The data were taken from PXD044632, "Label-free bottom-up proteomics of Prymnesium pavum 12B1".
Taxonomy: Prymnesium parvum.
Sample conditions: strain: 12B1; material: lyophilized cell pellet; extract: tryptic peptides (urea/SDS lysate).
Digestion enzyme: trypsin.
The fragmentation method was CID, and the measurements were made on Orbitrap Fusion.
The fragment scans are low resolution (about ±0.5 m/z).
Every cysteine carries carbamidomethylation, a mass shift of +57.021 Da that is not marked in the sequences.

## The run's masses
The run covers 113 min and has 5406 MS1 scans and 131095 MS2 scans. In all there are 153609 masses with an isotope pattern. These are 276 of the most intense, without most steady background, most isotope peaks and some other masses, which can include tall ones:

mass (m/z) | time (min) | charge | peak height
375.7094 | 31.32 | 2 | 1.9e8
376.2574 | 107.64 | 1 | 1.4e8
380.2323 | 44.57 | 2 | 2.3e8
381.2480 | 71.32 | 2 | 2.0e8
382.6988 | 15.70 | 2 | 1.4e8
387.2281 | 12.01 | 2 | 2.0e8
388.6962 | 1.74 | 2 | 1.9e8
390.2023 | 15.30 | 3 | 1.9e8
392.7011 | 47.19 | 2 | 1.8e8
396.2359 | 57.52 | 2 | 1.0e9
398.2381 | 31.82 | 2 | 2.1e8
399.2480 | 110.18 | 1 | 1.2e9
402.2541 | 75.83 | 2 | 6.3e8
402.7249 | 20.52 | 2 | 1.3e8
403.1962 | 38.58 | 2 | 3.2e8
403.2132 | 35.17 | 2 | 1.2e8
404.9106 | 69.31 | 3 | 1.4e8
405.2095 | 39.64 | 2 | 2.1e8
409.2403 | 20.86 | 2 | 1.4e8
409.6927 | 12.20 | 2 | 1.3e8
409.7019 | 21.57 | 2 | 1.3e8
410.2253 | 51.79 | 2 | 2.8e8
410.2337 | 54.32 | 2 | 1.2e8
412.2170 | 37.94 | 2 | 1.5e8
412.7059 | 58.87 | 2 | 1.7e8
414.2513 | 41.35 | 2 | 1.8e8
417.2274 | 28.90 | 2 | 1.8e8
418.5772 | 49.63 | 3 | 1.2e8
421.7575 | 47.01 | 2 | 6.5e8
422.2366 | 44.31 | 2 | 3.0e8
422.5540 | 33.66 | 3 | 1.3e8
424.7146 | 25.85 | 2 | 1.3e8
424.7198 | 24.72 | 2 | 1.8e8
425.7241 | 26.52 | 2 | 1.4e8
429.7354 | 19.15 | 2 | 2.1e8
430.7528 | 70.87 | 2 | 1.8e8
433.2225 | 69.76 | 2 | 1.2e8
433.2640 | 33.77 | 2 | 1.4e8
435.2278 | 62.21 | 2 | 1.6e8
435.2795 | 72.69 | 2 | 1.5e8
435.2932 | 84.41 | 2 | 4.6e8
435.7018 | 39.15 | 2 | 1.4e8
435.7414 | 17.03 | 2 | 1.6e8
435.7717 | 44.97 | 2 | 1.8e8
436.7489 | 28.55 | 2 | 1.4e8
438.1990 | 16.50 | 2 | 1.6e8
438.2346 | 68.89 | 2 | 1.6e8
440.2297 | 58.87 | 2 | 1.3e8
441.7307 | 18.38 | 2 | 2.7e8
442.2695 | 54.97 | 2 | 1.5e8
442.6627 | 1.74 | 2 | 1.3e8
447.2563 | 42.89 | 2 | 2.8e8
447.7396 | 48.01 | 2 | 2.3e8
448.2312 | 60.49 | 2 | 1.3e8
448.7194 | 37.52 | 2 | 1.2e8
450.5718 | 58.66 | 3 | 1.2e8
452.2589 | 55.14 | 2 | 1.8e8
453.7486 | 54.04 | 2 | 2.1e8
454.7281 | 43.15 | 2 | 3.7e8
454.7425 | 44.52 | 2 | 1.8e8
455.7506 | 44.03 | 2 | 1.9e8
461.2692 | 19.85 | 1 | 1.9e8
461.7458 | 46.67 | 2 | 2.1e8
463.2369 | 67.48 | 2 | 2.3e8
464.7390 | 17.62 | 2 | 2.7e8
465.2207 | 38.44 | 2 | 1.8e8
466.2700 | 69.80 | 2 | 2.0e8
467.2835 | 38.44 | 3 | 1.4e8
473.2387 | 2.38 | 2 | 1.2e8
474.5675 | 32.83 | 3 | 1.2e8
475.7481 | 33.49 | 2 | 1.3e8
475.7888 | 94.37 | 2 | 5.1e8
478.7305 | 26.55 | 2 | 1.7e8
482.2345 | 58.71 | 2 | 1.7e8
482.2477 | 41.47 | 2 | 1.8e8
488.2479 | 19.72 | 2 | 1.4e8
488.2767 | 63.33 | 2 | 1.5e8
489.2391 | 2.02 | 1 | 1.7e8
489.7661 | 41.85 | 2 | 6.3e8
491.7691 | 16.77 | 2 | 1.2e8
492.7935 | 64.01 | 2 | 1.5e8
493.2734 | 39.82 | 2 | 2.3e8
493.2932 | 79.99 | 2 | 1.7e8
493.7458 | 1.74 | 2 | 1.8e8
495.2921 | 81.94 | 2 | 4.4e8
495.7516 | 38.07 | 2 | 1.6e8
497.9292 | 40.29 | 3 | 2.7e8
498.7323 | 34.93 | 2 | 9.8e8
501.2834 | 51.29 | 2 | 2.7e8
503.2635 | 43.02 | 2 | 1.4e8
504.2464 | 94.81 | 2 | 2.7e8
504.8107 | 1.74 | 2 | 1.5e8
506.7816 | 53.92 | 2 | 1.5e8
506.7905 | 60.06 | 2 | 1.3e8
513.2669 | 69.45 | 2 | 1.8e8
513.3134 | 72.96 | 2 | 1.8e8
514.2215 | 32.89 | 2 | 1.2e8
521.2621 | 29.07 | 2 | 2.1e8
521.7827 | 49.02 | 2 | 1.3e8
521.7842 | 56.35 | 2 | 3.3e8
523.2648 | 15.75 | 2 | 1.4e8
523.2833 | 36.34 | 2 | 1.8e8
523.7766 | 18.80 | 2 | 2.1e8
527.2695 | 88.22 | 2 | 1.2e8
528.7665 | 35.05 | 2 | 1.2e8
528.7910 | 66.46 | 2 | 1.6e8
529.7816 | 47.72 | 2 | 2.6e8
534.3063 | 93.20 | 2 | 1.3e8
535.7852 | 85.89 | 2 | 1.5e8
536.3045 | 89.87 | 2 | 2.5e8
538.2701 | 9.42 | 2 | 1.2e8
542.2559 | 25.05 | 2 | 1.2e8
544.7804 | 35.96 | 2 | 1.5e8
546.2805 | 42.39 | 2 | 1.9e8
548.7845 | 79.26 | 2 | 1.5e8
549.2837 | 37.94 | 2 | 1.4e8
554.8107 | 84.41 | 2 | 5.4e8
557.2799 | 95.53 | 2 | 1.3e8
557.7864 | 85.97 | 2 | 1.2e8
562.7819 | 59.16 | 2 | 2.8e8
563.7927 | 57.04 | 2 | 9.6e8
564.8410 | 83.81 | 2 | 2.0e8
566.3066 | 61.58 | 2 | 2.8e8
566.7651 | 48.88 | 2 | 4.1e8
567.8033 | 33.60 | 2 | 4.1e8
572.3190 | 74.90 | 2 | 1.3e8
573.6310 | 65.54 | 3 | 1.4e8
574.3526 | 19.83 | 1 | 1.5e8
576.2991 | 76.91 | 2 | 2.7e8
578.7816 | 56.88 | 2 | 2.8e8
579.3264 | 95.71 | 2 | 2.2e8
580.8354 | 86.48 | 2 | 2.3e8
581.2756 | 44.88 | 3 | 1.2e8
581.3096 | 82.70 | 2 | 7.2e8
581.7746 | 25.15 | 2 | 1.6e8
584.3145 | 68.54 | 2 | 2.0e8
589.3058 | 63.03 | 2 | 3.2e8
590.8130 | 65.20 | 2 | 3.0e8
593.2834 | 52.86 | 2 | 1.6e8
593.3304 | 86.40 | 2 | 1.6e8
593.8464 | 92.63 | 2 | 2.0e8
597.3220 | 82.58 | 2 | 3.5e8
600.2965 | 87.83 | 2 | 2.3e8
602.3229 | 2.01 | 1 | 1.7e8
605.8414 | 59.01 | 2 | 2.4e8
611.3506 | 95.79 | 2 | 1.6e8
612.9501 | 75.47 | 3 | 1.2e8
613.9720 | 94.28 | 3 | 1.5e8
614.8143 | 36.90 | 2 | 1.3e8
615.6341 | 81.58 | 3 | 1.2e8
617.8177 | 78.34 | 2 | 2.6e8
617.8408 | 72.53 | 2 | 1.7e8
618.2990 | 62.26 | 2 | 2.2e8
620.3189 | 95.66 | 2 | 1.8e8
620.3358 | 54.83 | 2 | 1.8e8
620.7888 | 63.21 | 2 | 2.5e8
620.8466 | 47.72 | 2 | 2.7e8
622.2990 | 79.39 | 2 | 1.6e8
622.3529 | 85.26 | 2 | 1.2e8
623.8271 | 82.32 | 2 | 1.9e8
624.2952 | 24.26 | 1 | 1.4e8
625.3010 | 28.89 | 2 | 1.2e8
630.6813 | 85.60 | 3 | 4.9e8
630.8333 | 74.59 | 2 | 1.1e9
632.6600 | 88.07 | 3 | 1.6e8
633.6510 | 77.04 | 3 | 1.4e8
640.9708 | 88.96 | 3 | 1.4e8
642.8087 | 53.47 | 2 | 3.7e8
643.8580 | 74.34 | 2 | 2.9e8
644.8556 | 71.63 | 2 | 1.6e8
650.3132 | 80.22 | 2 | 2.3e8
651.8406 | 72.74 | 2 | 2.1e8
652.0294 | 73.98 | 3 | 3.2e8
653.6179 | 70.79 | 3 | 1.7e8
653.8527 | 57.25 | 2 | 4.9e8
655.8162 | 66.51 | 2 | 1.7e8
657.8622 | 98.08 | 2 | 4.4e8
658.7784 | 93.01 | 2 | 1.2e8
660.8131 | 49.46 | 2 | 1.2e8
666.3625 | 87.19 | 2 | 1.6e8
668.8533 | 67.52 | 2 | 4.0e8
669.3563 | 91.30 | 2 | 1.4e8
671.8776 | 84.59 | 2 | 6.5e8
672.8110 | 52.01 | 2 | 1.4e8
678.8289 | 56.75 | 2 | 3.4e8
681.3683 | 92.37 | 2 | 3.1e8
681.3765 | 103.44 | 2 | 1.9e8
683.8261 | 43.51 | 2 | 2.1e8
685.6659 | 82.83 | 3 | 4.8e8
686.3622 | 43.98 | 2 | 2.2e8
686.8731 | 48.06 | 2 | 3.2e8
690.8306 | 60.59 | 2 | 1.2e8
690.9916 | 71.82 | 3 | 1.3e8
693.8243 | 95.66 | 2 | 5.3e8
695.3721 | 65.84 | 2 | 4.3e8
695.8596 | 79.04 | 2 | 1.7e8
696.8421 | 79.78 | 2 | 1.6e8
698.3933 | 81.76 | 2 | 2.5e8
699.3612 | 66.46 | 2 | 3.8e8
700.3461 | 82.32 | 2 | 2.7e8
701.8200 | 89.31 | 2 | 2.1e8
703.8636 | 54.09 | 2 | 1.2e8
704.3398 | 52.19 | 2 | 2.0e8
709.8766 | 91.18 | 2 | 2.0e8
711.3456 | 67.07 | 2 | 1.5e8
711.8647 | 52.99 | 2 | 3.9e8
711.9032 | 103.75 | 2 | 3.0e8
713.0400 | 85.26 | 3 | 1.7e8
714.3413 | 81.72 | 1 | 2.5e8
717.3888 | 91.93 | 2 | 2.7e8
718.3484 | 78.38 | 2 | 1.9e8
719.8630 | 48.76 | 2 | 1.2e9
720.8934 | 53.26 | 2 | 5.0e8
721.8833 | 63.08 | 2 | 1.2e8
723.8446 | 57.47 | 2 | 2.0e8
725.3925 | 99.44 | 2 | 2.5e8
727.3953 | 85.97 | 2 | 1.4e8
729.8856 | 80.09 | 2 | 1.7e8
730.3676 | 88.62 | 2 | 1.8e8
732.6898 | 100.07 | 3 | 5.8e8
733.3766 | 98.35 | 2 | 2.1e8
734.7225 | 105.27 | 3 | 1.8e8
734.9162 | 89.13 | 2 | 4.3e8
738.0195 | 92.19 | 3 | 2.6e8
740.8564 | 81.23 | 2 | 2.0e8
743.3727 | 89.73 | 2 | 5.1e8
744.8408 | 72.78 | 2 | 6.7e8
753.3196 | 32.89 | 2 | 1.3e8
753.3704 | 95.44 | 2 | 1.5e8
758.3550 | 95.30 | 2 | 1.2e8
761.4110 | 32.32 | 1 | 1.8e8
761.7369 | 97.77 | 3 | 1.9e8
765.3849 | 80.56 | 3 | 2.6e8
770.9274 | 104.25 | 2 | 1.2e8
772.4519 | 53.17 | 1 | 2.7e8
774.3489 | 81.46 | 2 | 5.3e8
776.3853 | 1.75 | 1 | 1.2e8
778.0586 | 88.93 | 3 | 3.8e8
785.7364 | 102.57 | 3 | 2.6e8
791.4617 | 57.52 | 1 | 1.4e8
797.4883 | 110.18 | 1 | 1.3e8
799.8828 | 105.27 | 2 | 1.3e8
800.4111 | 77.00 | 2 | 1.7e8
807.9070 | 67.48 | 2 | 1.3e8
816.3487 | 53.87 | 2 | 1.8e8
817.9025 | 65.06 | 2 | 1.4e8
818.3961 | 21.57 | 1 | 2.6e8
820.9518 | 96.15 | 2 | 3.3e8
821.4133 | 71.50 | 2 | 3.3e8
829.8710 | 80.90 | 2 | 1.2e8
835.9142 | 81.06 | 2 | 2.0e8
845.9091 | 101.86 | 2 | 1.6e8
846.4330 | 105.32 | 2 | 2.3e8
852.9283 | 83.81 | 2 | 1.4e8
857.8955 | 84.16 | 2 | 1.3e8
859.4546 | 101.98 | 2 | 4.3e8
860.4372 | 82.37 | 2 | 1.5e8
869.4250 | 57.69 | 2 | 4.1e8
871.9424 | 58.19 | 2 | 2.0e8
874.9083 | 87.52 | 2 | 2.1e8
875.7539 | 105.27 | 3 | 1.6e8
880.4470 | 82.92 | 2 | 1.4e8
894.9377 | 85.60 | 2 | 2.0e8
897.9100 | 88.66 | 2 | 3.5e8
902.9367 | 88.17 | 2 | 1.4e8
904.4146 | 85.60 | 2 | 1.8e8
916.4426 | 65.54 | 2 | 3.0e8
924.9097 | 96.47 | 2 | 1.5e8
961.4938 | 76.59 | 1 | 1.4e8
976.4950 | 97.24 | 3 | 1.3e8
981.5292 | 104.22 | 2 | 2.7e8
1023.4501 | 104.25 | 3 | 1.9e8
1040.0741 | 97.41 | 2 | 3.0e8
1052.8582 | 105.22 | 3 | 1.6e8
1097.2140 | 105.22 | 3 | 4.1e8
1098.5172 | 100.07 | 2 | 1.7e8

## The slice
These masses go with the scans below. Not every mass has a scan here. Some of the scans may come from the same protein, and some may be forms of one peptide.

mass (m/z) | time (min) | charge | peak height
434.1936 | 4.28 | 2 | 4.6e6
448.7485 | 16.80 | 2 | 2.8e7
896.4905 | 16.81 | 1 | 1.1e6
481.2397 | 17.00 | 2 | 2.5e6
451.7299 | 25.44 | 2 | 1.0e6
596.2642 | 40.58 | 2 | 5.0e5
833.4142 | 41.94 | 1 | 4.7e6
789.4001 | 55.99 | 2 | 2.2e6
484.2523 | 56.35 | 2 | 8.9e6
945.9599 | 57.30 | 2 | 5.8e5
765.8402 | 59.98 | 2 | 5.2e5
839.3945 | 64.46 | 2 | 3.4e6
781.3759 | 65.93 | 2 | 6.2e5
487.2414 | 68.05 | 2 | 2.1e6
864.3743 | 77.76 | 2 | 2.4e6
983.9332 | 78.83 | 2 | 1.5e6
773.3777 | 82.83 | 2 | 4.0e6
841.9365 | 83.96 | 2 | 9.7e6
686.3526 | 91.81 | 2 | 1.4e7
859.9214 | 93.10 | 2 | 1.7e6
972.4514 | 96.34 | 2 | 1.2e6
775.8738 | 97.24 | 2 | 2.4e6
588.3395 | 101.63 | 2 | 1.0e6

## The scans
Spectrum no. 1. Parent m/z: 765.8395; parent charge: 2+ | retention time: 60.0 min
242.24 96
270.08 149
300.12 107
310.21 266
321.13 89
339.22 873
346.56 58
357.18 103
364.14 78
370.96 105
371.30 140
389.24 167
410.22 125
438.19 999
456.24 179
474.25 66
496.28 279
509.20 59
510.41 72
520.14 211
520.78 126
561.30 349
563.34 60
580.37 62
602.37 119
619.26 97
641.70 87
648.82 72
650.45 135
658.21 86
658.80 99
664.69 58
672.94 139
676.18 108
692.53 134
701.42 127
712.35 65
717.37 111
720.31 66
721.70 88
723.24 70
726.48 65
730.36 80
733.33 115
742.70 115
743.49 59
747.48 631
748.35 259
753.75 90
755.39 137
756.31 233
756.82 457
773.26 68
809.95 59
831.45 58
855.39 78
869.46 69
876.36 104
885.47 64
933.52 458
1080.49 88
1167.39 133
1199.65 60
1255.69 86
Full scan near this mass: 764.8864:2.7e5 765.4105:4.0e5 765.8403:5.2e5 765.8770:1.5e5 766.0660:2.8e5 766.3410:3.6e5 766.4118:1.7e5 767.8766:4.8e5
Peak identities: y4 at 474.25; y5 +S at 561.30; y6 +D at 676.18; y8 +LS at 876.36; y9 +G at 933.52; y10 +F at 1080.49; y11 +S at 1167.39; y12 2+ +E at 648.82; b3 +YAE at 364.14; b8 at 855.39; y4-H2O at 456.24; y6-H2O at 658.21; b5-H2O at 580.37; prec-H2O 2+ at 756.82
Best match: YAESFGLSDSNGQR [99%]
Source protein: Amino acid transporter (AB1Y20_008653, A0AB34IU51)

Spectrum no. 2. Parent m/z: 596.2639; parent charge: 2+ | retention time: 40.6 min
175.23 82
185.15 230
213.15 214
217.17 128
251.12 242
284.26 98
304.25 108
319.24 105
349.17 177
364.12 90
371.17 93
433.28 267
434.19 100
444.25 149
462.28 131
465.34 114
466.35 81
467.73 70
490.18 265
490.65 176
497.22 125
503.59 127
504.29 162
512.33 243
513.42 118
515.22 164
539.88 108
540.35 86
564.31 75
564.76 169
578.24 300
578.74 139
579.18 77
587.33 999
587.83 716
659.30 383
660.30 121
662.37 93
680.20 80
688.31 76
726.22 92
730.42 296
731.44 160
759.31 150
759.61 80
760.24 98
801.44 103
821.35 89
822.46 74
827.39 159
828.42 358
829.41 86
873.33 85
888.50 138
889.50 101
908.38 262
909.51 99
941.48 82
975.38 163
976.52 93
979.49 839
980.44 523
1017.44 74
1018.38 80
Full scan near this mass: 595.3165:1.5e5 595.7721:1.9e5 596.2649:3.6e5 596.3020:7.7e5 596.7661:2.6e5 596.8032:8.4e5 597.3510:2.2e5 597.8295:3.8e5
Peak identities: y1 +R at 175.23; y3 +SS at 349.17; y4 +Y at 512.33; y5 +F at 659.30; y6 +A at 730.42; y7 +A at 801.44; y8 +S at 888.50; y9 +S at 975.38; b2 +TD at 217.17; b3 +S at 304.25; b5 +SA at 462.28; b7 +AF at 680.20; b10 +YSS at 1017.44; b5-H2O at 444.25; b6-H2O at 515.22; b7-H2O at 662.37; prec-H2O 2+ at 587.33; y5 isotope at 660.30; y6 isotope at 731.44; y8 isotope at 889.50; y9 isotope at 976.52
Best match: TDSSAAFYSSR [99%]
Source protein: Nucleotide-diphospho-sugar transferase domain-containing protein (AB1Y20_009121, A0AB34K0G7)

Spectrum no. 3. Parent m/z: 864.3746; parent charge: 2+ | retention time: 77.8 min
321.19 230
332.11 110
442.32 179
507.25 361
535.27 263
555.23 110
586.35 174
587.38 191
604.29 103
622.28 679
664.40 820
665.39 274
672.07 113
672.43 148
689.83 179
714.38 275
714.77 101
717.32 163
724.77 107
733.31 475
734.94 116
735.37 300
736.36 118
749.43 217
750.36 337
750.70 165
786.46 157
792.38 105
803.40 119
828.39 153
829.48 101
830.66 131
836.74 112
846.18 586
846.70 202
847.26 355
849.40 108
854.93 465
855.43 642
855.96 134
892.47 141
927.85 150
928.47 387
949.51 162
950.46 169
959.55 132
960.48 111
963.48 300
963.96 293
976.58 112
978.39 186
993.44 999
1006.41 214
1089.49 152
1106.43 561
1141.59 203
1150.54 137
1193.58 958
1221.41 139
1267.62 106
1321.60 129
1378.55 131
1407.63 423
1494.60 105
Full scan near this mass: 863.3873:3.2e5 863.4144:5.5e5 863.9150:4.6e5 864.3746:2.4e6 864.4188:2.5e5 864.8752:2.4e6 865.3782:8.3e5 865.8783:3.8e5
Peak identities: y3 +SSK at 321.19; y4 +W at 507.25; y6 +QD at 750.36; y8 +EN at 993.44; y9 +L at 1106.43; y10 +S at 1193.58; y11 +Q at 1321.60; y12 +G at 1378.55; y12 2+ at 689.83; b5 at 535.27; b7 +SL at 735.37; b9 +EN at 978.39; b11 +QD at 1221.41; b12 +W at 1407.63; b13 +S at 1494.60; b3-H2O at 332.11; b7-H2O at 717.32; a9 at 950.46; b6-H2O or y5-H2O at 604.29; y5 or b6 at 622.28; y13 2+ or y6-NH3 at 733.31; b10-NH3 or y9-NH3 at 1089.49; prec-H2O 2+ at 855.43; b7 isotope at 736.36
Best match: DFSGQSLENQDWSSK [99%]
Source protein: Ion transport domain-containing protein (AB1Y20_014925, A0AB34JV95)

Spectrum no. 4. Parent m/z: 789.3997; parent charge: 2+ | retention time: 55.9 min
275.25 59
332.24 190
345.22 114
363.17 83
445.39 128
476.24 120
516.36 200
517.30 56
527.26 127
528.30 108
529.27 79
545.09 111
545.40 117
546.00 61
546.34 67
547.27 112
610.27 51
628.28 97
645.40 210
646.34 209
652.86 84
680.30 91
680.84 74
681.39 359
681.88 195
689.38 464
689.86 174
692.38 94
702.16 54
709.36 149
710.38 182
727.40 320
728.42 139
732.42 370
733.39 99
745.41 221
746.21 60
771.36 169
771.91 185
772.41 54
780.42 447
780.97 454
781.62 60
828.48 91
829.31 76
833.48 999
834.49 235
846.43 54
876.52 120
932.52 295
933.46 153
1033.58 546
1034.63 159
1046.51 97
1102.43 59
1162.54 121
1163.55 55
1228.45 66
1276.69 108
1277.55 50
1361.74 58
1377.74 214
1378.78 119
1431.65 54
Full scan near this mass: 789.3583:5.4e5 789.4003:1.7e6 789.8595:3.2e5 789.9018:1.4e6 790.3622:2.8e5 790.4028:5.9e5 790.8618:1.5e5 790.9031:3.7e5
Peak identities: y3 +GAK at 275.25; y4 +G at 332.24; y5 +L at 445.39; y6 +A at 516.36; y7 +E at 645.40; y8 +S at 732.42; y9 +T at 833.48; y10 +V at 932.52; y11 +T at 1033.58; y12 +E at 1162.54; y13 +N at 1276.69; y14 +T at 1377.74; y14 2+ at 689.38; b5 at 545.40; b6 +T at 646.34; b7 +V at 745.41; b8 +T at 846.43; b15 at 1431.65; b5-H2O at 527.26; b6-H2O at 628.28; b7-H2O at 727.40; b8-H2O at 828.48; prec-H2O 2+ at 780.42; y8 isotope at 733.39; b7 isotope at 746.21; y9 isotope at 834.49; y11 isotope at 1034.63; y12 isotope at 1163.55; y13 isotope at 1277.55; y14 isotope at 1378.78
Best match: TVTNETVTSEALGGAK [99%]
Source protein: Propionyl-CoA carboxylase beta chain, mitochondrial (AB1Y20_017052, A0AB34I8V5)

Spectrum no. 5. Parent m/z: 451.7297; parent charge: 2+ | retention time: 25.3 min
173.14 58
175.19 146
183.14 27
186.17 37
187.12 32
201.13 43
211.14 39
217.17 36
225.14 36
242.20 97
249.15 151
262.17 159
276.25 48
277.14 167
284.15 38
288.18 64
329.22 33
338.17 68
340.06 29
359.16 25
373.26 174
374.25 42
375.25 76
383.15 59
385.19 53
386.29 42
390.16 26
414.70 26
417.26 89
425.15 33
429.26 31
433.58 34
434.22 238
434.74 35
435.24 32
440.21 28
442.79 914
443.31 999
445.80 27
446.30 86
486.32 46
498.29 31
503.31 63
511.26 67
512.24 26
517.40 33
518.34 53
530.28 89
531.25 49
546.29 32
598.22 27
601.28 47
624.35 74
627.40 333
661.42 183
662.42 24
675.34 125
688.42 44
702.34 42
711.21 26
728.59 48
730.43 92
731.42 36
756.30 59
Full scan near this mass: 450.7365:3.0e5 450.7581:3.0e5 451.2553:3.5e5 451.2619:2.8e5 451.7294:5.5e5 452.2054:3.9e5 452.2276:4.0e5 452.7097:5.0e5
Peak identities: y1 +R at 175.19; y2 +T at 276.25; y3 +P at 373.26; y4 +I at 486.32; y5 +D at 601.28; y6 +E at 730.43; b2 +AT at 173.14; b4 +ED at 417.26; b5 +I at 530.28; b6 +P at 627.40; b3-H2O at 284.15; prec-H2O 2+ at 442.79; y3 isotope at 374.25; y6 isotope at 731.42
Best match: ATEDIPTR [99%]
Source protein: Propionyl-CoA carboxylase beta chain, mitochondrial (AB1Y20_017052, A0AB34I8V5)

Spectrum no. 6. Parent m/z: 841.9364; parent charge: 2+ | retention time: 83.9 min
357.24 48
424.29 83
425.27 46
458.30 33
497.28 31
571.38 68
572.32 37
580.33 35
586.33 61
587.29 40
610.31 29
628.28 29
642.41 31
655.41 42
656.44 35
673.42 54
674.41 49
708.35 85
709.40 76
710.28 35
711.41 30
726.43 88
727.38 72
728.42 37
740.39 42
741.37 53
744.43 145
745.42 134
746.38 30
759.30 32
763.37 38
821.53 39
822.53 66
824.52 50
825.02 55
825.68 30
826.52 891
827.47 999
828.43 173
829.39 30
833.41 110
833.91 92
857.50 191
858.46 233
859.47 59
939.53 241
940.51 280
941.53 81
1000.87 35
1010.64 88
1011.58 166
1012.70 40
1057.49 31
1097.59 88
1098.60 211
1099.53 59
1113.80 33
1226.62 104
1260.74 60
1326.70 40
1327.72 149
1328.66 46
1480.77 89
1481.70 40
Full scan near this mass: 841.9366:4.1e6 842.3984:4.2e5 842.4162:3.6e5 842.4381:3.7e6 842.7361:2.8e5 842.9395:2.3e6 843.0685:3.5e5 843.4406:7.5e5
Peak identities: y4 at 424.29; y5 +F at 571.38; y6 +A at 642.41; y8 +PS at 826.52; y9 +L at 939.53; y10 +A at 1010.64; y11 +S at 1097.59; y13 +TQ at 1326.70; b4 at 357.24; b5 +T at 458.30; b6 +Q at 586.33; b7 +S at 673.42; b8 +A at 744.43; b9 +L at 857.50; b7-H2O at 655.41; b8-H2O at 726.43
Best match: SAVVTQSALPSAFGYGK [99%]
Source protein: Uncharacterized protein (AB1Y20_009329, A0AB34K0E6)

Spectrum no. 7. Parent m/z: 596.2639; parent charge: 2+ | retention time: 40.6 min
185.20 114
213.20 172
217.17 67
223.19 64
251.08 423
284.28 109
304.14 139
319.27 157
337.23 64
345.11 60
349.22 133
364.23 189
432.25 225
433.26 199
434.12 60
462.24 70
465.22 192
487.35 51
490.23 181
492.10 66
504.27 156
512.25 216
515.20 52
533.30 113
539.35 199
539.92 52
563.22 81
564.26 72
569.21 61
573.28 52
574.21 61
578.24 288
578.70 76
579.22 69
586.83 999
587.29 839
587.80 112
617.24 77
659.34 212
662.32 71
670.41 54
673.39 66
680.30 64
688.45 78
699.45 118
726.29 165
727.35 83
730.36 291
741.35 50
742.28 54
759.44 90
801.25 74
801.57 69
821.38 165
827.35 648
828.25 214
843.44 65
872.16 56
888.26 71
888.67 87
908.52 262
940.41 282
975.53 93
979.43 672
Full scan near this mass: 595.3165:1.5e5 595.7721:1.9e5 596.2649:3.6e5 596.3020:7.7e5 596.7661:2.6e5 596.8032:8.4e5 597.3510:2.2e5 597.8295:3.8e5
Same precursor as scan 2 and at about the same time. Shared peaks include that scan's b3, b5, b7, y3, y4, y5, y6 and y9.
Peak identities: y3 +SSR at 349.22; y4 +Y at 512.25; y5 +F at 659.34; y6 +A at 730.36; y9 +SSA at 975.53; b2 +TD at 217.17; b3 +S at 304.14; b5 +SA at 462.24; b6 +A at 533.30; b7 +F at 680.30; b8 +Y at 843.44; b6-H2O at 515.20; b7-H2O at 662.32; prec-H2O 2+ at 586.83
Best match: TDSSAAFYSSR [99%]
Source protein: Nucleotide-diphospho-sugar transferase domain-containing protein (AB1Y20_009121, A0AB34K0G7)

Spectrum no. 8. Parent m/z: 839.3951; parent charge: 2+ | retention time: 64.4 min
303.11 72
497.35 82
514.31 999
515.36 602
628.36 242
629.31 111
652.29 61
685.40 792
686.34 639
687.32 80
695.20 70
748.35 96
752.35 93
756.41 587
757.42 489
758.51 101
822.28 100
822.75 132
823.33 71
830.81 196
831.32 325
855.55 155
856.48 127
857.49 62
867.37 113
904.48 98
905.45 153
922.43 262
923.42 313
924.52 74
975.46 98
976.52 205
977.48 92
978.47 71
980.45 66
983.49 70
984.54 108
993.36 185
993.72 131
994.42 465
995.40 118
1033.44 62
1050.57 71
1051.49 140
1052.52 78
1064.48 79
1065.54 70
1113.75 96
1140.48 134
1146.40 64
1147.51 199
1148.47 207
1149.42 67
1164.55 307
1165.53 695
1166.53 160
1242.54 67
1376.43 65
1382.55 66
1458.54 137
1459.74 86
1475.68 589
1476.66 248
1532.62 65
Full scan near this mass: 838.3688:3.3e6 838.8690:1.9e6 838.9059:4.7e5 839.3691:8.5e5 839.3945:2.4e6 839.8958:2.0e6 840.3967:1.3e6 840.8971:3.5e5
Peak identities: y3 +VGK at 303.11; y5 +PN at 514.31; y6 +N at 628.36; y7 +G at 685.40; y8 +A at 756.41; y9 +V at 855.55; y10 +Q at 983.49; b6 at 695.20; b7 +Q at 823.33; b8 +V at 922.43; b9 +A at 993.36; b10 +G at 1050.57; b11 +N at 1164.55; y5-NH3 at 497.35; b8-H2O at 904.48; b8-NH3 at 905.45; b9-H2O at 975.46; b9-NH3 at 976.52; b10-NH3 at 1033.44; b11-H2O at 1146.40; b11-NH3 at 1147.51; prec-NH3 2+ at 831.32; y6 isotope at 629.31; b9-NH3 isotope at 977.48
Best match: GTFMEEQVAGNPNVGK [99%]
Source protein: Uncharacterized protein (AB1Y20_015532, A0AB34K1Q7)

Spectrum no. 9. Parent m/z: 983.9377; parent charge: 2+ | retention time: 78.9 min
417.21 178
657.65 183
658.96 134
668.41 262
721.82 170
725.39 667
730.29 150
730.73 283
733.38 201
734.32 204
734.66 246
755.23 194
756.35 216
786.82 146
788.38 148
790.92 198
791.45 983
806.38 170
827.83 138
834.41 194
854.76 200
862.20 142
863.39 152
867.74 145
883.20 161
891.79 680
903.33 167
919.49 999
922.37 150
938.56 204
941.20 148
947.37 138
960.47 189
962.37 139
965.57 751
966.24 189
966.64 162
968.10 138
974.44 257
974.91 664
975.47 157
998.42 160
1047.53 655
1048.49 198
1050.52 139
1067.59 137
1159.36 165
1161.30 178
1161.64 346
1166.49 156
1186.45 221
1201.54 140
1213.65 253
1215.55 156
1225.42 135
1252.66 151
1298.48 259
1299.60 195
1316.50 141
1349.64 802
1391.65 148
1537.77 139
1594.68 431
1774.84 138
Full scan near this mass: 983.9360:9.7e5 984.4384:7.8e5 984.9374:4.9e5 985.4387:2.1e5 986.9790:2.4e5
Peak identities: y3 +LER at 417.21; y6 +TSE at 734.32; y7 +G at 791.45; y9 +GA at 919.49; y11 +GA at 1047.53; y12 +N at 1161.64; y14 +GM at 1349.64; y16 +GM at 1537.77; y17 +G at 1594.68; y18 2+ +M at 863.39; y19 2+ +G at 891.79; b9 at 806.38; b9-H2O at 788.38; b10-NH3 at 903.33; b11-NH3 at 960.47; b15-H2O at 1215.55; b16-H2O at 1316.50; b20-H2O at 1774.84; prec-H2O 2+ at 974.91
Best match: LAGMGGMGMNGAGAGTSELER [99%]
Source protein: STI1 domain-containing protein (AB1Y20_018461, A0AB34JSD3)

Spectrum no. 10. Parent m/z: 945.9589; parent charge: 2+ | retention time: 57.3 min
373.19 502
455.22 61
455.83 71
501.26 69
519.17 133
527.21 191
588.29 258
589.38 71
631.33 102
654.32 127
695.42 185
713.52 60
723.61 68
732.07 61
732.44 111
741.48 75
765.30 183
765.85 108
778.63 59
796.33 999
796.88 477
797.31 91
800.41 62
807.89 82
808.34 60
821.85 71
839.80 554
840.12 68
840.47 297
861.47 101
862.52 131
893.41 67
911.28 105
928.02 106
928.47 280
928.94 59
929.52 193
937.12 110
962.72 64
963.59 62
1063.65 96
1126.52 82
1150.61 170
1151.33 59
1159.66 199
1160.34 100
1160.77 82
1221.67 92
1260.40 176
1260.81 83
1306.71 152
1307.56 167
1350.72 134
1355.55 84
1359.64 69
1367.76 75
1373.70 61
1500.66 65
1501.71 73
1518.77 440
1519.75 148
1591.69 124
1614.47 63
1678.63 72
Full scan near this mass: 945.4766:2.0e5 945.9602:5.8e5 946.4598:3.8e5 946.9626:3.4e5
Peak identities: y3 +PTR at 373.19; y4 +Q at 501.26; y5 +S at 588.29; y7 +CL at 861.47; y9 +TT at 1063.65; y10 +S at 1150.61; y11 +A at 1221.67; y12 +E at 1350.72; y15 +PGS at 1591.69; y15 2+ at 796.33; y16 2+ +S at 839.80; b8 at 741.48; b10 +ST at 929.52; b15 at 1518.77; b14-NH3 at 1373.70; b15-H2O at 1500.66; b15-NH3 at 1501.71; a8 at 713.52; a9 at 800.41; prec-H2O 2+ at 937.12; y5 isotope at 589.38; b15 isotope at 1519.75
Best match: LVSPGSEASTTCLSQPTR [99%]
Source protein: Nucleotide-diphospho-sugar transferase domain-containing protein (AB1Y20_009121, A0AB34K0G7)

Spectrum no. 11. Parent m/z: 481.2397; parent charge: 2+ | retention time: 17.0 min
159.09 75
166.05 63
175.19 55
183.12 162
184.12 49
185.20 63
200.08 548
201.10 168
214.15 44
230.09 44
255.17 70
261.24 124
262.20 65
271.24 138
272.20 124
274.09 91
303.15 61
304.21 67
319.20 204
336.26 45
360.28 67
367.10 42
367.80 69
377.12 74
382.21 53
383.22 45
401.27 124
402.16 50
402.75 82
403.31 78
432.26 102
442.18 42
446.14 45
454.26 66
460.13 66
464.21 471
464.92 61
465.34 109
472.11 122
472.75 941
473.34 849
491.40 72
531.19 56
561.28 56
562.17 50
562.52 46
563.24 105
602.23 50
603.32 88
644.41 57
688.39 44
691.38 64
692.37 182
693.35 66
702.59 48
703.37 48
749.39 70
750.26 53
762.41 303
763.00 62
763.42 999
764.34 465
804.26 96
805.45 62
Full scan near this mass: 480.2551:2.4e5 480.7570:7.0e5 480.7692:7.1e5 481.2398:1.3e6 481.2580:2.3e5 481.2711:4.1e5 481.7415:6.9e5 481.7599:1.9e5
Peak identities: y2 +NK at 261.24; y3 +V at 360.28; y4 +M at 491.40; y6 +EA at 691.38; y7 +A at 762.41; b2 +AQ at 200.08; b3 +A at 271.24; b6 +EAM at 602.23; b2-NH3 at 183.12; b4-H2O at 382.21; b5-NH3 at 454.26; prec-H2O 2+ at 472.11
Best match: AQAEAMVNK [99%]
Source protein: STI1 domain-containing protein (AB1Y20_018461, A0AB34JSD3)

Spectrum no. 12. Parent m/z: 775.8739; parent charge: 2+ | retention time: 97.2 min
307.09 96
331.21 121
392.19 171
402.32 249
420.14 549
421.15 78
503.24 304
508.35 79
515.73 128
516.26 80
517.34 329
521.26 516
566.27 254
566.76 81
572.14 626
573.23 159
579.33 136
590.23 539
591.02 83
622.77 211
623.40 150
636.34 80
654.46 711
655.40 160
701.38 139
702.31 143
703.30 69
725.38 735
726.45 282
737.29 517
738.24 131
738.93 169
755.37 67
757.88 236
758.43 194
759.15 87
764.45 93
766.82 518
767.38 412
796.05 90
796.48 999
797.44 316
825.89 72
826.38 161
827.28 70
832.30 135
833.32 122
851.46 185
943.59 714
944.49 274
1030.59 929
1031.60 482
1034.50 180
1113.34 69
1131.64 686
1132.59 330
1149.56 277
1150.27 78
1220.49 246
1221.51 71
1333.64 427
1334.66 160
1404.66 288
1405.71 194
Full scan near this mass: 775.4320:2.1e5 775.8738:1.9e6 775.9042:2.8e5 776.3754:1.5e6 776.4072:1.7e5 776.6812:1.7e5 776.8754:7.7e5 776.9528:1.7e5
Peak identities: y3 +LAK at 331.21; y4 +A at 402.32; y5 +D at 517.34; y6 +H at 654.46; y7 +A at 725.38; y8 +A at 796.48; y9 +F at 943.59; y10 +S at 1030.59; y10 2+ at 515.73; y11 +T at 1131.64; b2 +[Formyl]-YD at 307.09; b3 +L at 420.14; b4 +T at 521.26; b6 +SF at 755.37; b7 +A at 826.38; b9 +AH at 1034.50; b10 +D at 1149.56; b11 +A at 1220.49; b12 +L at 1333.64; b13 +A at 1404.66; y6-H2O at 636.34; b4-H2O at 503.24; b5-H2O at 590.23; b6-H2O at 737.29; a3 at 392.19; y11 2+ or b10-H2O 2+ at 566.27; prec-H2O 2+ at 766.82; b3 isotope at 421.15; y6 isotope at 655.40; y7 isotope at 726.45; b6-H2O isotope at 738.24; y8 isotope at 797.44; b7 isotope at 827.28; y9 isotope at 944.49; y10 isotope at 1031.60; y11 isotope at 1132.59; b11 isotope at 1221.51; b12 isotope at 1334.66; b13 isotope at 1405.71
Best match: [Formyl]-YDLTSFAAHDALAK [85%]
Source protein: Uncharacterized protein (AB1Y20_009329, A0AB34K0E6)

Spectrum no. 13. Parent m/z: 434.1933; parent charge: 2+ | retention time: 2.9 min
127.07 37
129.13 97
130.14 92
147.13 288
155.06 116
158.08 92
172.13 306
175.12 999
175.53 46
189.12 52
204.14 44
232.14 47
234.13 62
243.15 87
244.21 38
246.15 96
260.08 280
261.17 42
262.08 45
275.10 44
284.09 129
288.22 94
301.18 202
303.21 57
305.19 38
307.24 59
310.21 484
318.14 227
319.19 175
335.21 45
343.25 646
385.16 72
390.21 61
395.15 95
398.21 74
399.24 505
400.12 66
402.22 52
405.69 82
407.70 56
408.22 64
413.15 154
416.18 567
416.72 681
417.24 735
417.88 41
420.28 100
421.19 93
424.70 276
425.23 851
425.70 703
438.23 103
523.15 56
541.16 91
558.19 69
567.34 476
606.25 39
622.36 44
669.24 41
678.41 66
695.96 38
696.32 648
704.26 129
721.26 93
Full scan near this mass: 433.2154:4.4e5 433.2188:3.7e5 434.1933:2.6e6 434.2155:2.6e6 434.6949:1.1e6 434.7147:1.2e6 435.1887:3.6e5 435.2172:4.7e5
Peak identities: y1 +K at 147.13; y2 +Y at 310.21; y3 +Q at 438.23; y4 +E at 567.34; y5 +E at 696.32; y6 2+ +N at 405.69; b2 +GN at 172.13; b3 +E at 301.18; b5 +EQ at 558.19; b6 +Y at 721.26; y1-H2O at 129.13; y3-H2O at 420.28; y5-H2O at 678.41; b2-NH3 at 155.06; b3-NH3 at 284.09; b4-NH3 at 413.15; b5-NH3 at 541.16; b6-NH3 at 704.26; a4 at 402.22; prec-H2O 2+ at 425.23
Best match: GNEEQYK [99%]
Source protein: Uncharacterized protein (AB1Y20_009329, A0AB34K0E6)

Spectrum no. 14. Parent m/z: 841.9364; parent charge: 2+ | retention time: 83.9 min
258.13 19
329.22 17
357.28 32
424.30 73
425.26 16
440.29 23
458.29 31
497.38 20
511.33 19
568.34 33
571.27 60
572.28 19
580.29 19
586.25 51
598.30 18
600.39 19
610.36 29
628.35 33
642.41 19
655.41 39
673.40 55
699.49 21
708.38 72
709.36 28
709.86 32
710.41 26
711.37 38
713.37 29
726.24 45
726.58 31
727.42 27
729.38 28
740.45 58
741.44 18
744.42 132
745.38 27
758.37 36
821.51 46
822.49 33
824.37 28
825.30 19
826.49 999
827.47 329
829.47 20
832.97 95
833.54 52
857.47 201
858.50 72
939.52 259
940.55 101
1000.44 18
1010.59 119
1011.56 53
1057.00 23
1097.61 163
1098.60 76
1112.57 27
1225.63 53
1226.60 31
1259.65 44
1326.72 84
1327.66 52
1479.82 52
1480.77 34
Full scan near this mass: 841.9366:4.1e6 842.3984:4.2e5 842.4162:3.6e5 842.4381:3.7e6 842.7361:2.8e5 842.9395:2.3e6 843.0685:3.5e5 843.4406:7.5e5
The same precursor as scan 6 and at about the same time. Shared peaks include that scan's y4, y5, y6, y8, y9, y10, y11 and y13.
Peak identities: y4 at 424.30; y5 +F at 571.27; y6 +A at 642.41; y7 +S at 729.38; y8 +P at 826.49; y9 +L at 939.52; y10 +A at 1010.59; y11 +S at 1097.61; y12 +Q at 1225.63; y13 +T at 1326.72; y14 2+ +V at 713.37; b4 at 357.28; b5 +T at 458.29; b6 +Q at 586.25; b7 +S at 673.40; b8 +A at 744.42; b9 +L at 857.47; b12 +PSA at 1112.57; b13 +F at 1259.65; b15 +GY at 1479.82; y7-H2O at 711.37; b5-H2O at 440.29; b6-H2O at 568.34; b7-H2O at 655.41; prec-H2O 2+ at 832.97; y4 isotope at 425.26; y5 isotope at 572.28; b8 isotope at 745.38; y8 isotope at 827.47; b9 isotope at 858.50; y9 isotope at 940.55; y10 isotope at 1011.56; y11 isotope at 1098.60; y12 isotope at 1226.60; y13 isotope at 1327.66; b15 isotope at 1480.77
Best match: SAVVTQSALPSAFGYGK [99%]
Source protein: Uncharacterized protein (AB1Y20_009329, A0AB34K0E6)

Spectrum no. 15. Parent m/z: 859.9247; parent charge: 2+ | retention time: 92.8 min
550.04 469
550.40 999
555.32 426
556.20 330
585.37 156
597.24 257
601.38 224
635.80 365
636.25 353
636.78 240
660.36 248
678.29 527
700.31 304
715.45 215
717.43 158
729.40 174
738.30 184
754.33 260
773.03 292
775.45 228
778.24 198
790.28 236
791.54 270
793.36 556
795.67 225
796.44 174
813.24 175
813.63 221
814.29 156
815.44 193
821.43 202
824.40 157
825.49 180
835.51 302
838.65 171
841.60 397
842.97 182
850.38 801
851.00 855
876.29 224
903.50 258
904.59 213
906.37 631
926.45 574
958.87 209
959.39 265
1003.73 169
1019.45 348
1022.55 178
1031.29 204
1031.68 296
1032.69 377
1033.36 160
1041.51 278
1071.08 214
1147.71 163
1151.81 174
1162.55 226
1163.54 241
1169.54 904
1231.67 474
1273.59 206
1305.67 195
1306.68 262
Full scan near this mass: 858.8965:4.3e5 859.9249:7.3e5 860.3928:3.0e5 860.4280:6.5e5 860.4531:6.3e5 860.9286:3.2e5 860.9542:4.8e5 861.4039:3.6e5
Peak identities: y4 at 550.40; y5 +Q at 678.29; y6 +D at 793.36; y7 +I at 906.37; y8 +L at 1019.45; b7 at 700.31; b9 +LI at 926.45; b10 +D at 1041.51; b11 +Q at 1169.54; y5-H2O at 660.36; prec-H2O 2+ at 851.00
Best match: GAVDTQQLIDQPFMR [99%]
Source protein: Nucleotide-diphospho-sugar transferase domain-containing protein (AB1Y20_009121, A0AB34K0G7)

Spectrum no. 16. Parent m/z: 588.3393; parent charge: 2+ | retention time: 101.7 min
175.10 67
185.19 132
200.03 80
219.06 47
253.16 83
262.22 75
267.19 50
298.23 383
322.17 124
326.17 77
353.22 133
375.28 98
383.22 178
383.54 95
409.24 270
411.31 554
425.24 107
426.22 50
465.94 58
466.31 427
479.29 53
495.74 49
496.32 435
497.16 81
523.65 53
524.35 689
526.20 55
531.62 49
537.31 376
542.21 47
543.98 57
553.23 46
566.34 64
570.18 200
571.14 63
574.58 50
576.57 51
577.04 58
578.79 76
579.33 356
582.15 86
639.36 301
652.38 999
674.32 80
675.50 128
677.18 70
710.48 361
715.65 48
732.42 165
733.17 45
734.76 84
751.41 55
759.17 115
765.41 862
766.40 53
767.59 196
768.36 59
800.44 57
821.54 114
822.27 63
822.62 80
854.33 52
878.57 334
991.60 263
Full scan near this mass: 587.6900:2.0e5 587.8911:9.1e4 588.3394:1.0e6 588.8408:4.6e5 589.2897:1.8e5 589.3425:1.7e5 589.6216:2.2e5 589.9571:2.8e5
Peak identities: y1 +R at 175.10; y2 +F at 322.17; y3 +S at 409.24; y4 +G at 466.31; y5 +A at 537.31; y6 +D at 652.38; y7 +L at 765.41; y8 +L at 878.57; y9 +L at 991.60; y9 2+ at 496.32; b2 +LA at 185.19; b3 +L at 298.23; b4 +L at 411.31; b5 +L at 524.35; b6 +D at 639.36; b7 +A at 710.48; b8 +G at 767.59; y7 2+ or a4 at 383.22; prec-H2O 2+ at 579.33; y7 isotope at 766.40
Best match: LALLLDAGSFR [99%]
Source protein: Propionyl-CoA carboxylase beta chain, mitochondrial (AB1Y20_017052, A0AB34I8V5)

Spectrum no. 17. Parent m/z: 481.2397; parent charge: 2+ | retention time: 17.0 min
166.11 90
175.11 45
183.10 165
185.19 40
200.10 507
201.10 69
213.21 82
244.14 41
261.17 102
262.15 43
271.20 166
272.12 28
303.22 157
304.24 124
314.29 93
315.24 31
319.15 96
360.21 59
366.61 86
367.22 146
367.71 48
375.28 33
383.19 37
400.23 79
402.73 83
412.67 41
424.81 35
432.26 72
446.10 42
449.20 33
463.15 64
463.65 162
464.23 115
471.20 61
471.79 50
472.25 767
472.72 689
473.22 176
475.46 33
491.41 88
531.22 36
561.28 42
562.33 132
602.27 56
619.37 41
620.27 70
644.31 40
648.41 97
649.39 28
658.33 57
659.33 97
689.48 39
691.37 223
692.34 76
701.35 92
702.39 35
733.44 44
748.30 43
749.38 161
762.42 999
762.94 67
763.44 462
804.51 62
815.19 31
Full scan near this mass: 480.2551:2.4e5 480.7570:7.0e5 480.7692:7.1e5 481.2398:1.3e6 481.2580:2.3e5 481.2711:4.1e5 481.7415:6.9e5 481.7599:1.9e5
Same precursor as scan 11 and at about the same time. Shared peaks include that scan's b2, b3, b6, y2, y3, y4, y6 and y7.
Peak identities: y2 +NK at 261.17; y3 +V at 360.21; y4 +M at 491.41; y5 +A at 562.33; y6 +E at 691.37; y7 +A at 762.42; b2 +AQ at 200.10; b3 +A at 271.20; b4 +E at 400.23; b5 +A at 471.20; b6 +M at 602.27; b7 +V at 701.35; y2-NH3 at 244.14; b2-NH3 at 183.10; b4-NH3 at 383.19; prec-H2O 2+ at 472.25; y6 isotope at 692.34; b7 isotope at 702.39
Best match: AQAEAMVNK [99%]
Source protein: STI1 domain-containing protein (AB1Y20_018461, A0AB34JSD3)

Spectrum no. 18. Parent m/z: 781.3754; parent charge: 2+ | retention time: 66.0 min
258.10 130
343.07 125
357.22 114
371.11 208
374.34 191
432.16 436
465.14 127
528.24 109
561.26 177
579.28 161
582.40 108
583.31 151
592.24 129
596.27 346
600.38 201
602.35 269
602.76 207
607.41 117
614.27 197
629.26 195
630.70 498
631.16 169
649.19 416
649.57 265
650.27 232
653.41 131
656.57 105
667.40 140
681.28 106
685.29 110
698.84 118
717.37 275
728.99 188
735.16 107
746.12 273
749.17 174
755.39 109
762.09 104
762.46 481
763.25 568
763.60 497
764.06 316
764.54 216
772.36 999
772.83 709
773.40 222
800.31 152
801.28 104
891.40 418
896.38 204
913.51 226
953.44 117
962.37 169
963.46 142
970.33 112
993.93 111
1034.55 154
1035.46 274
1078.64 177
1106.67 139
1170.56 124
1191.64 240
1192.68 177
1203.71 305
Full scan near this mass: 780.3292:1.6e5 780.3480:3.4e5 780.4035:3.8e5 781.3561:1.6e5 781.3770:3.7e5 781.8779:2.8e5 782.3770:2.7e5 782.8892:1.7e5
Peak identities: y3 +NLK at 374.34; y5 +M[Oxidation]A at 592.24; y6 +G at 649.19; y7 +L at 762.46; y8 +E at 891.40; y9 +A at 962.37; y11 +ND at 1191.64; y11 2+ at 596.27; y13 2+ +EL at 717.37; y14 2+ +G at 746.12; b3 +AGE at 258.10; b4 +L at 371.11; b6 +ND at 600.38; b8 +AE at 800.31; b9 +L at 913.51; b10 +G at 970.33; y3-NH3 at 357.22; b6-H2O at 582.40; b6-NH3 at 583.31; b9-NH3 at 896.38; b10-NH3 at 953.44; b12-H2O at 1170.56; prec-H2O 2+ at 772.36; y11 isotope at 1192.68
Best match: AGELNDAELGM[Oxidation]ANLK [99%]
Source protein: STI1 domain-containing protein (AB1Y20_018461, A0AB34JSD3)

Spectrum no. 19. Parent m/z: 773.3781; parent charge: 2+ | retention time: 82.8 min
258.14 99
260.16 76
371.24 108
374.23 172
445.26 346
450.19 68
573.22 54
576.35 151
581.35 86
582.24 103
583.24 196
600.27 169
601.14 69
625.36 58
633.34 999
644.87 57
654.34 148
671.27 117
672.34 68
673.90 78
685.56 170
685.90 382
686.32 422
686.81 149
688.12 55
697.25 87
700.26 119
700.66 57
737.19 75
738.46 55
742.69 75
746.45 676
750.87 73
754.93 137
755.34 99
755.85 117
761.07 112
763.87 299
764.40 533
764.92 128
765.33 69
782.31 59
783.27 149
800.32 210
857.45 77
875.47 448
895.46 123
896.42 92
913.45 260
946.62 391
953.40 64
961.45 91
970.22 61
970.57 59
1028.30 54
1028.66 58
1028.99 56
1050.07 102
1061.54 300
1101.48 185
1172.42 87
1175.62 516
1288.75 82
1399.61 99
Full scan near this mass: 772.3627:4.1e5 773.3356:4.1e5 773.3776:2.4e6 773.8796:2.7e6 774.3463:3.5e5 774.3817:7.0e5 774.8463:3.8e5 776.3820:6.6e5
Against scan 18, the neutral mass is about 15.99 Da lighter. The peaks in common include scan 18's b3, b4, b6, b8, b9, b10 and y3. Shifted by that mass: scan 18's y5 to 576.35, y6 to 633.34, y7 to 746.45, y8 to 875.47, y9 to 946.62.
Peak identities: y2 +LK at 260.16; y3 +N at 374.23; y4 +A at 445.26; y5 +M at 576.35; y6 +G at 633.34; y7 +L at 746.45; y8 +E at 875.47; y9 +A at 946.62; y10 +D at 1061.54; y11 +N at 1175.62; y12 +L at 1288.75; y12 2+ at 644.87; b3 +AGE at 258.14; b4 +L at 371.24; b6 +ND at 600.27; b7 +A at 671.27; b8 +E at 800.32; b9 +L at 913.45; b10 +G at 970.57; b11 +M at 1101.48; b12 +A at 1172.42; b14 +NL at 1399.61; y8-H2O at 857.45; b6-H2O at 582.24; b6-NH3 at 583.24; b7-NH3 at 654.34; b8-H2O at 782.31; b8-NH3 at 783.27; b9-H2O at 895.46; b10-NH3 at 953.40; prec-H2O 2+ at 764.40; b6 isotope at 601.14; b7 isotope at 672.34
Best match: AGELNDAELGMANLK [99%]
Source protein: STI1 domain-containing protein (AB1Y20_018461, A0AB34JSD3)

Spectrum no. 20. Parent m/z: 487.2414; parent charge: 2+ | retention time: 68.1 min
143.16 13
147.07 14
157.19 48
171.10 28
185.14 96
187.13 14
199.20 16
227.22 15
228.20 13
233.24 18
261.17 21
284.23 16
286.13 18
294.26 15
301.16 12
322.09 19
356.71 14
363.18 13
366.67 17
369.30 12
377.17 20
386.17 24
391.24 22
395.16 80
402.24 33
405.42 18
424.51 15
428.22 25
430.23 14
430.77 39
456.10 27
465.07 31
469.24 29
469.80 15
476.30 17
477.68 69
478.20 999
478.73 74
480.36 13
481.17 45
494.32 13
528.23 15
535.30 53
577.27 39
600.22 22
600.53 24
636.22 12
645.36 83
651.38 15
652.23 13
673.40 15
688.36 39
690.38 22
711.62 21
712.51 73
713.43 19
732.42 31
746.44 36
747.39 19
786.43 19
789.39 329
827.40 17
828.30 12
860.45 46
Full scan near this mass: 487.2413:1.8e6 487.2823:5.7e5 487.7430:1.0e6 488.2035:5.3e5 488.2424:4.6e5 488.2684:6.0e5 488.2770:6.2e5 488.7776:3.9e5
Peak identities: y5 at 688.36; y6 +T at 789.39; y6 2+ at 395.16; y7 +A at 860.45; y7 2+ at 430.77; b2 +LA at 185.14; b4-H2O at 428.22; a2 at 157.19; prec-H2O 2+ at 478.20
Best match: LATCSFFK [98%]
Source protein: Ion transport domain-containing protein (AB1Y20_014925, A0AB34JV95)

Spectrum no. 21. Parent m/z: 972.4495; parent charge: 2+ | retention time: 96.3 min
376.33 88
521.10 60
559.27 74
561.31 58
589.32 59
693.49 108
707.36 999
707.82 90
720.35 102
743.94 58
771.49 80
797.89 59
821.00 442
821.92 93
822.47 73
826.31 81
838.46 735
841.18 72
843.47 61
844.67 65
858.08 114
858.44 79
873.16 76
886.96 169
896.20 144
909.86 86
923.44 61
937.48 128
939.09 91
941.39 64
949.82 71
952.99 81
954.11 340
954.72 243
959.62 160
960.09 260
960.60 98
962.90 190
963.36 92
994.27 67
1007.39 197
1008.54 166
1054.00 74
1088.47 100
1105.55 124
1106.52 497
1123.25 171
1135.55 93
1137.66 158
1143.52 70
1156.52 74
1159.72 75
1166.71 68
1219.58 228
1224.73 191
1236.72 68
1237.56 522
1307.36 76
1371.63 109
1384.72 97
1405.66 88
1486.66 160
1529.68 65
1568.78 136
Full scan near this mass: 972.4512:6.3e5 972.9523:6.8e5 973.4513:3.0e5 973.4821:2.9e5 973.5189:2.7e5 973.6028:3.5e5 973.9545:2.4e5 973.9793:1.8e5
Peak identities: y3 +TQK at 376.33; y6 +PAY at 707.36; y7 +M at 838.46; y8 +V at 937.48; y9 +A at 1008.54; y10 +E at 1137.66; y11 +S at 1224.73; y12 +F at 1371.63; y13 +D at 1486.66; y13 2+ at 743.94; y16 2+ +TGA at 858.44; b7 at 720.35; b10 +SEA at 1007.39; b11 +V at 1106.52; b12 +M at 1237.56; b14 +PA at 1405.66; b15 +Y at 1568.78; b11-H2O at 1088.47; b12-H2O at 1219.58; prec-H2O 2+ at 963.36
Best match: DITGADFSEAVMPAYTQK [99%]
Source protein: Ion transport domain-containing protein (AB1Y20_014925, A0AB34JV95)

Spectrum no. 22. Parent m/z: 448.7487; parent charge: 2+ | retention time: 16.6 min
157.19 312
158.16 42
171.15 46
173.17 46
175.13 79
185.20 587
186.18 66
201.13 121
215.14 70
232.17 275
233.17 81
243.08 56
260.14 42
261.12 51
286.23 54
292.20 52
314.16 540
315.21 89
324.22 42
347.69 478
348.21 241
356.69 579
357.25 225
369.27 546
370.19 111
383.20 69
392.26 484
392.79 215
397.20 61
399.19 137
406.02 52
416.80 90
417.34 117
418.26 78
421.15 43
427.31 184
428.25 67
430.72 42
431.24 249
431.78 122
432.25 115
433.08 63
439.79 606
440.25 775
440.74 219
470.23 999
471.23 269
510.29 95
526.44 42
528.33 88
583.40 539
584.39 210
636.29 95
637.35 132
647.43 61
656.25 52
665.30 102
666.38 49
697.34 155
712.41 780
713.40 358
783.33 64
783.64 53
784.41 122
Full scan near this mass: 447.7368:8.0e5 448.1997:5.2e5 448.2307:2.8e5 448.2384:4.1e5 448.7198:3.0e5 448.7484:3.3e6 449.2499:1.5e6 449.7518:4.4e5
Peak identities: y1 +R at 175.13; y2 +G at 232.17; y3 +H at 369.27; y4 +T at 470.23; y5 +L at 583.40; y5 2+ at 292.20; y6 +E at 712.41; y6 2+ at 356.69; y7 2+ +A at 392.26; b2 +LA at 185.20; b3 +E at 314.16; b4 +L at 427.31; b5 +T at 528.33; b6 +H at 665.30; y2-NH3 at 215.14; b5-H2O at 510.29; b6-H2O at 647.43; a2 at 157.19; a3 at 286.23; prec-H2O 2+ at 439.79; y3 isotope at 370.19; b4 isotope at 428.25; y4 isotope at 471.23; y5 isotope at 584.39; b6 isotope at 666.38; y6 isotope at 713.40
Best match: LAELTHGR [99%]
Source protein: Uncharacterized protein (AB1Y20_009329, A0AB34K0E6)

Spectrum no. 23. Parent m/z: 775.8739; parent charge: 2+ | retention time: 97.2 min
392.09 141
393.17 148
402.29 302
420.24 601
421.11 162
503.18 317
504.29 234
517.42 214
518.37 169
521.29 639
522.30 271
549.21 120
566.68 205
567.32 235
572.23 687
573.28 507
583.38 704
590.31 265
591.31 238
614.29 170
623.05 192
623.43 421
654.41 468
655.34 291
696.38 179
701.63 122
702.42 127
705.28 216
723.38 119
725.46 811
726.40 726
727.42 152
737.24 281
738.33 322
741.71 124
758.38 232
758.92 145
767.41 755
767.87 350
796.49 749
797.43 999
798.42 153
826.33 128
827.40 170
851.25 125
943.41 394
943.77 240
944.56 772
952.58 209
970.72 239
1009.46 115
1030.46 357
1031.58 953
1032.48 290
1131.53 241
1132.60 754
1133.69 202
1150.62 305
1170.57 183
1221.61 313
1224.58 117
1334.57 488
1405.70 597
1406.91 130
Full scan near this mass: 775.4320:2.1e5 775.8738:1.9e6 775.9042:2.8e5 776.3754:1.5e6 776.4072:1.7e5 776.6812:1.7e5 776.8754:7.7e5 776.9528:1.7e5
The same precursor as scan 12 and at about the same time. The peaks in common include scan 12's b7, y4, y5, y6, y7, y8, y9 and y10.
Peak identities: y4 at 402.29; y5 +D at 517.42; y6 +H at 654.41; y7 +A at 725.46; y8 +A at 796.49; y9 +F at 943.41; y10 +S at 1030.46; y12 2+ +LT at 623.05; b3 +[Formyl]-YDL at 420.24; b4 +T at 521.29; b7 +SFA at 826.33; b4-H2O at 503.18; b5-H2O at 590.31; a3 at 392.09; y11 or b10-H2O at 1131.53; b3 isotope at 421.11; b4 isotope at 522.30
Best match: [Formyl]-YDLTSFAAHDALAK [80%]
Source protein: Uncharacterized protein (AB1Y20_009329, A0AB34K0E6), if the peptide is right

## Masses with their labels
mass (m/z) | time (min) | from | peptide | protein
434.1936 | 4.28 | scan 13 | GNEEQYK | Uncharacterized protein (A0AB34K0E6)
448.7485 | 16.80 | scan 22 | LAELTHGR | Uncharacterized protein (A0AB34K0E6)
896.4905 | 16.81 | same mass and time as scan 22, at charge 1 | LAELTHGR | Uncharacterized protein (A0AB34K0E6)
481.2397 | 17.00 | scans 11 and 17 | AQAEAMVNK | STI1 domain-containing protein (A0AB34JSD3)
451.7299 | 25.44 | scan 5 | ATEDIPTR | Propionyl-CoA carboxylase beta chain, mitochondrial (A0AB34I8V5)
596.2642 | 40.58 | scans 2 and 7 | TDSSAAFYSSR | Nucleotide-diphospho-sugar transferase domain-containing protein (A0AB34K0G7)
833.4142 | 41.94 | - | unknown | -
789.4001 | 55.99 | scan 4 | TVTNETVTSEALGGAK | Propionyl-CoA carboxylase beta chain, mitochondrial (A0AB34I8V5)
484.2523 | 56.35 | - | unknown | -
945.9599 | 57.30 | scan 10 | LVSPGSEASTTCLSQPTR | Nucleotide-diphospho-sugar transferase domain-containing protein (A0AB34K0G7)
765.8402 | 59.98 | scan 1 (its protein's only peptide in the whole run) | YAESFGLSDSNGQR | Amino acid transporter (A0AB34IU51) (rests on one peptide)
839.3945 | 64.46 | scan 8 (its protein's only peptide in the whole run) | GTFMEEQVAGNPNVGK | Uncharacterized protein (A0AB34K1Q7) (rests on one peptide)
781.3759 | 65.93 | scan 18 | AGELNDAELGM[Oxidation]ANLK | STI1 domain-containing protein (A0AB34JSD3)
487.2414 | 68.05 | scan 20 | LATCSFFK | Ion transport domain-containing protein (A0AB34JV95)
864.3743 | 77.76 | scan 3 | DFSGQSLENQDWSSK | Ion transport domain-containing protein (A0AB34JV95)
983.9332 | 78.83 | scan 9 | LAGMGGMGMNGAGAGTSELER | STI1 domain-containing protein (A0AB34JSD3)
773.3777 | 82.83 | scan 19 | AGELNDAELGMANLK | STI1 domain-containing protein (A0AB34JSD3)
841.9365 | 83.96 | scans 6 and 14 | SAVVTQSALPSAFGYGK | Uncharacterized protein (A0AB34K0E6)
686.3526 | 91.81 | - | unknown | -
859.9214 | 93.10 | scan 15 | GAVDTQQLIDQPFMR | Nucleotide-diphospho-sugar transferase domain-containing protein (A0AB34K0G7)
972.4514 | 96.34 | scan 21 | DITGADFSEAVMPAYTQK | Ion transport domain-containing protein (A0AB34JV95)
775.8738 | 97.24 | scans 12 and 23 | [Formyl]-YDLTSFAAHDALAK | Uncharacterized protein (A0AB34K0E6)
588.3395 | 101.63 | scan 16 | LALLLDAGSFR | Propionyl-CoA carboxylase beta chain, mitochondrial (A0AB34I8V5)

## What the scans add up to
- Scans 2, 7, 10 and 15: 3 peptides of Nucleotide-diphospho-sugar transferase domain-containing protein (AB1Y20_009121, A0AB34K0G7). These scans cover residues 60-70, 388-402 and 506-523 of its 663 residues.
- Scans 3, 20 and 21: 3 peptides of Ion transport domain-containing protein (AB1Y20_014925, A0AB34JV95). These scans cover residues 50-64, 86-93 and 140-157 of its 1888 residues.
- Scans 4, 5 and 16: 3 peptides of Propionyl-CoA carboxylase beta chain, mitochondrial (AB1Y20_017052, A0AB34I8V5). These scans cover residues 65-75, 226-241 and 283-290 of its 547 residues.
- Scans 6, 12, 13, 14 and 22: 4 peptides of Uncharacterized protein (AB1Y20_009329, A0AB34K0E6). These scans cover residues 101-114, 159-173 and 180-196 of its 202 residues. Scan 23 may belong here too.
- Scans 9, 11, 17, 18 and 19: 3 peptides of STI1 domain-containing protein (AB1Y20_018461, A0AB34JSD3). These scans cover residues 162-176, 212-220 and 233-253 of its 271 residues.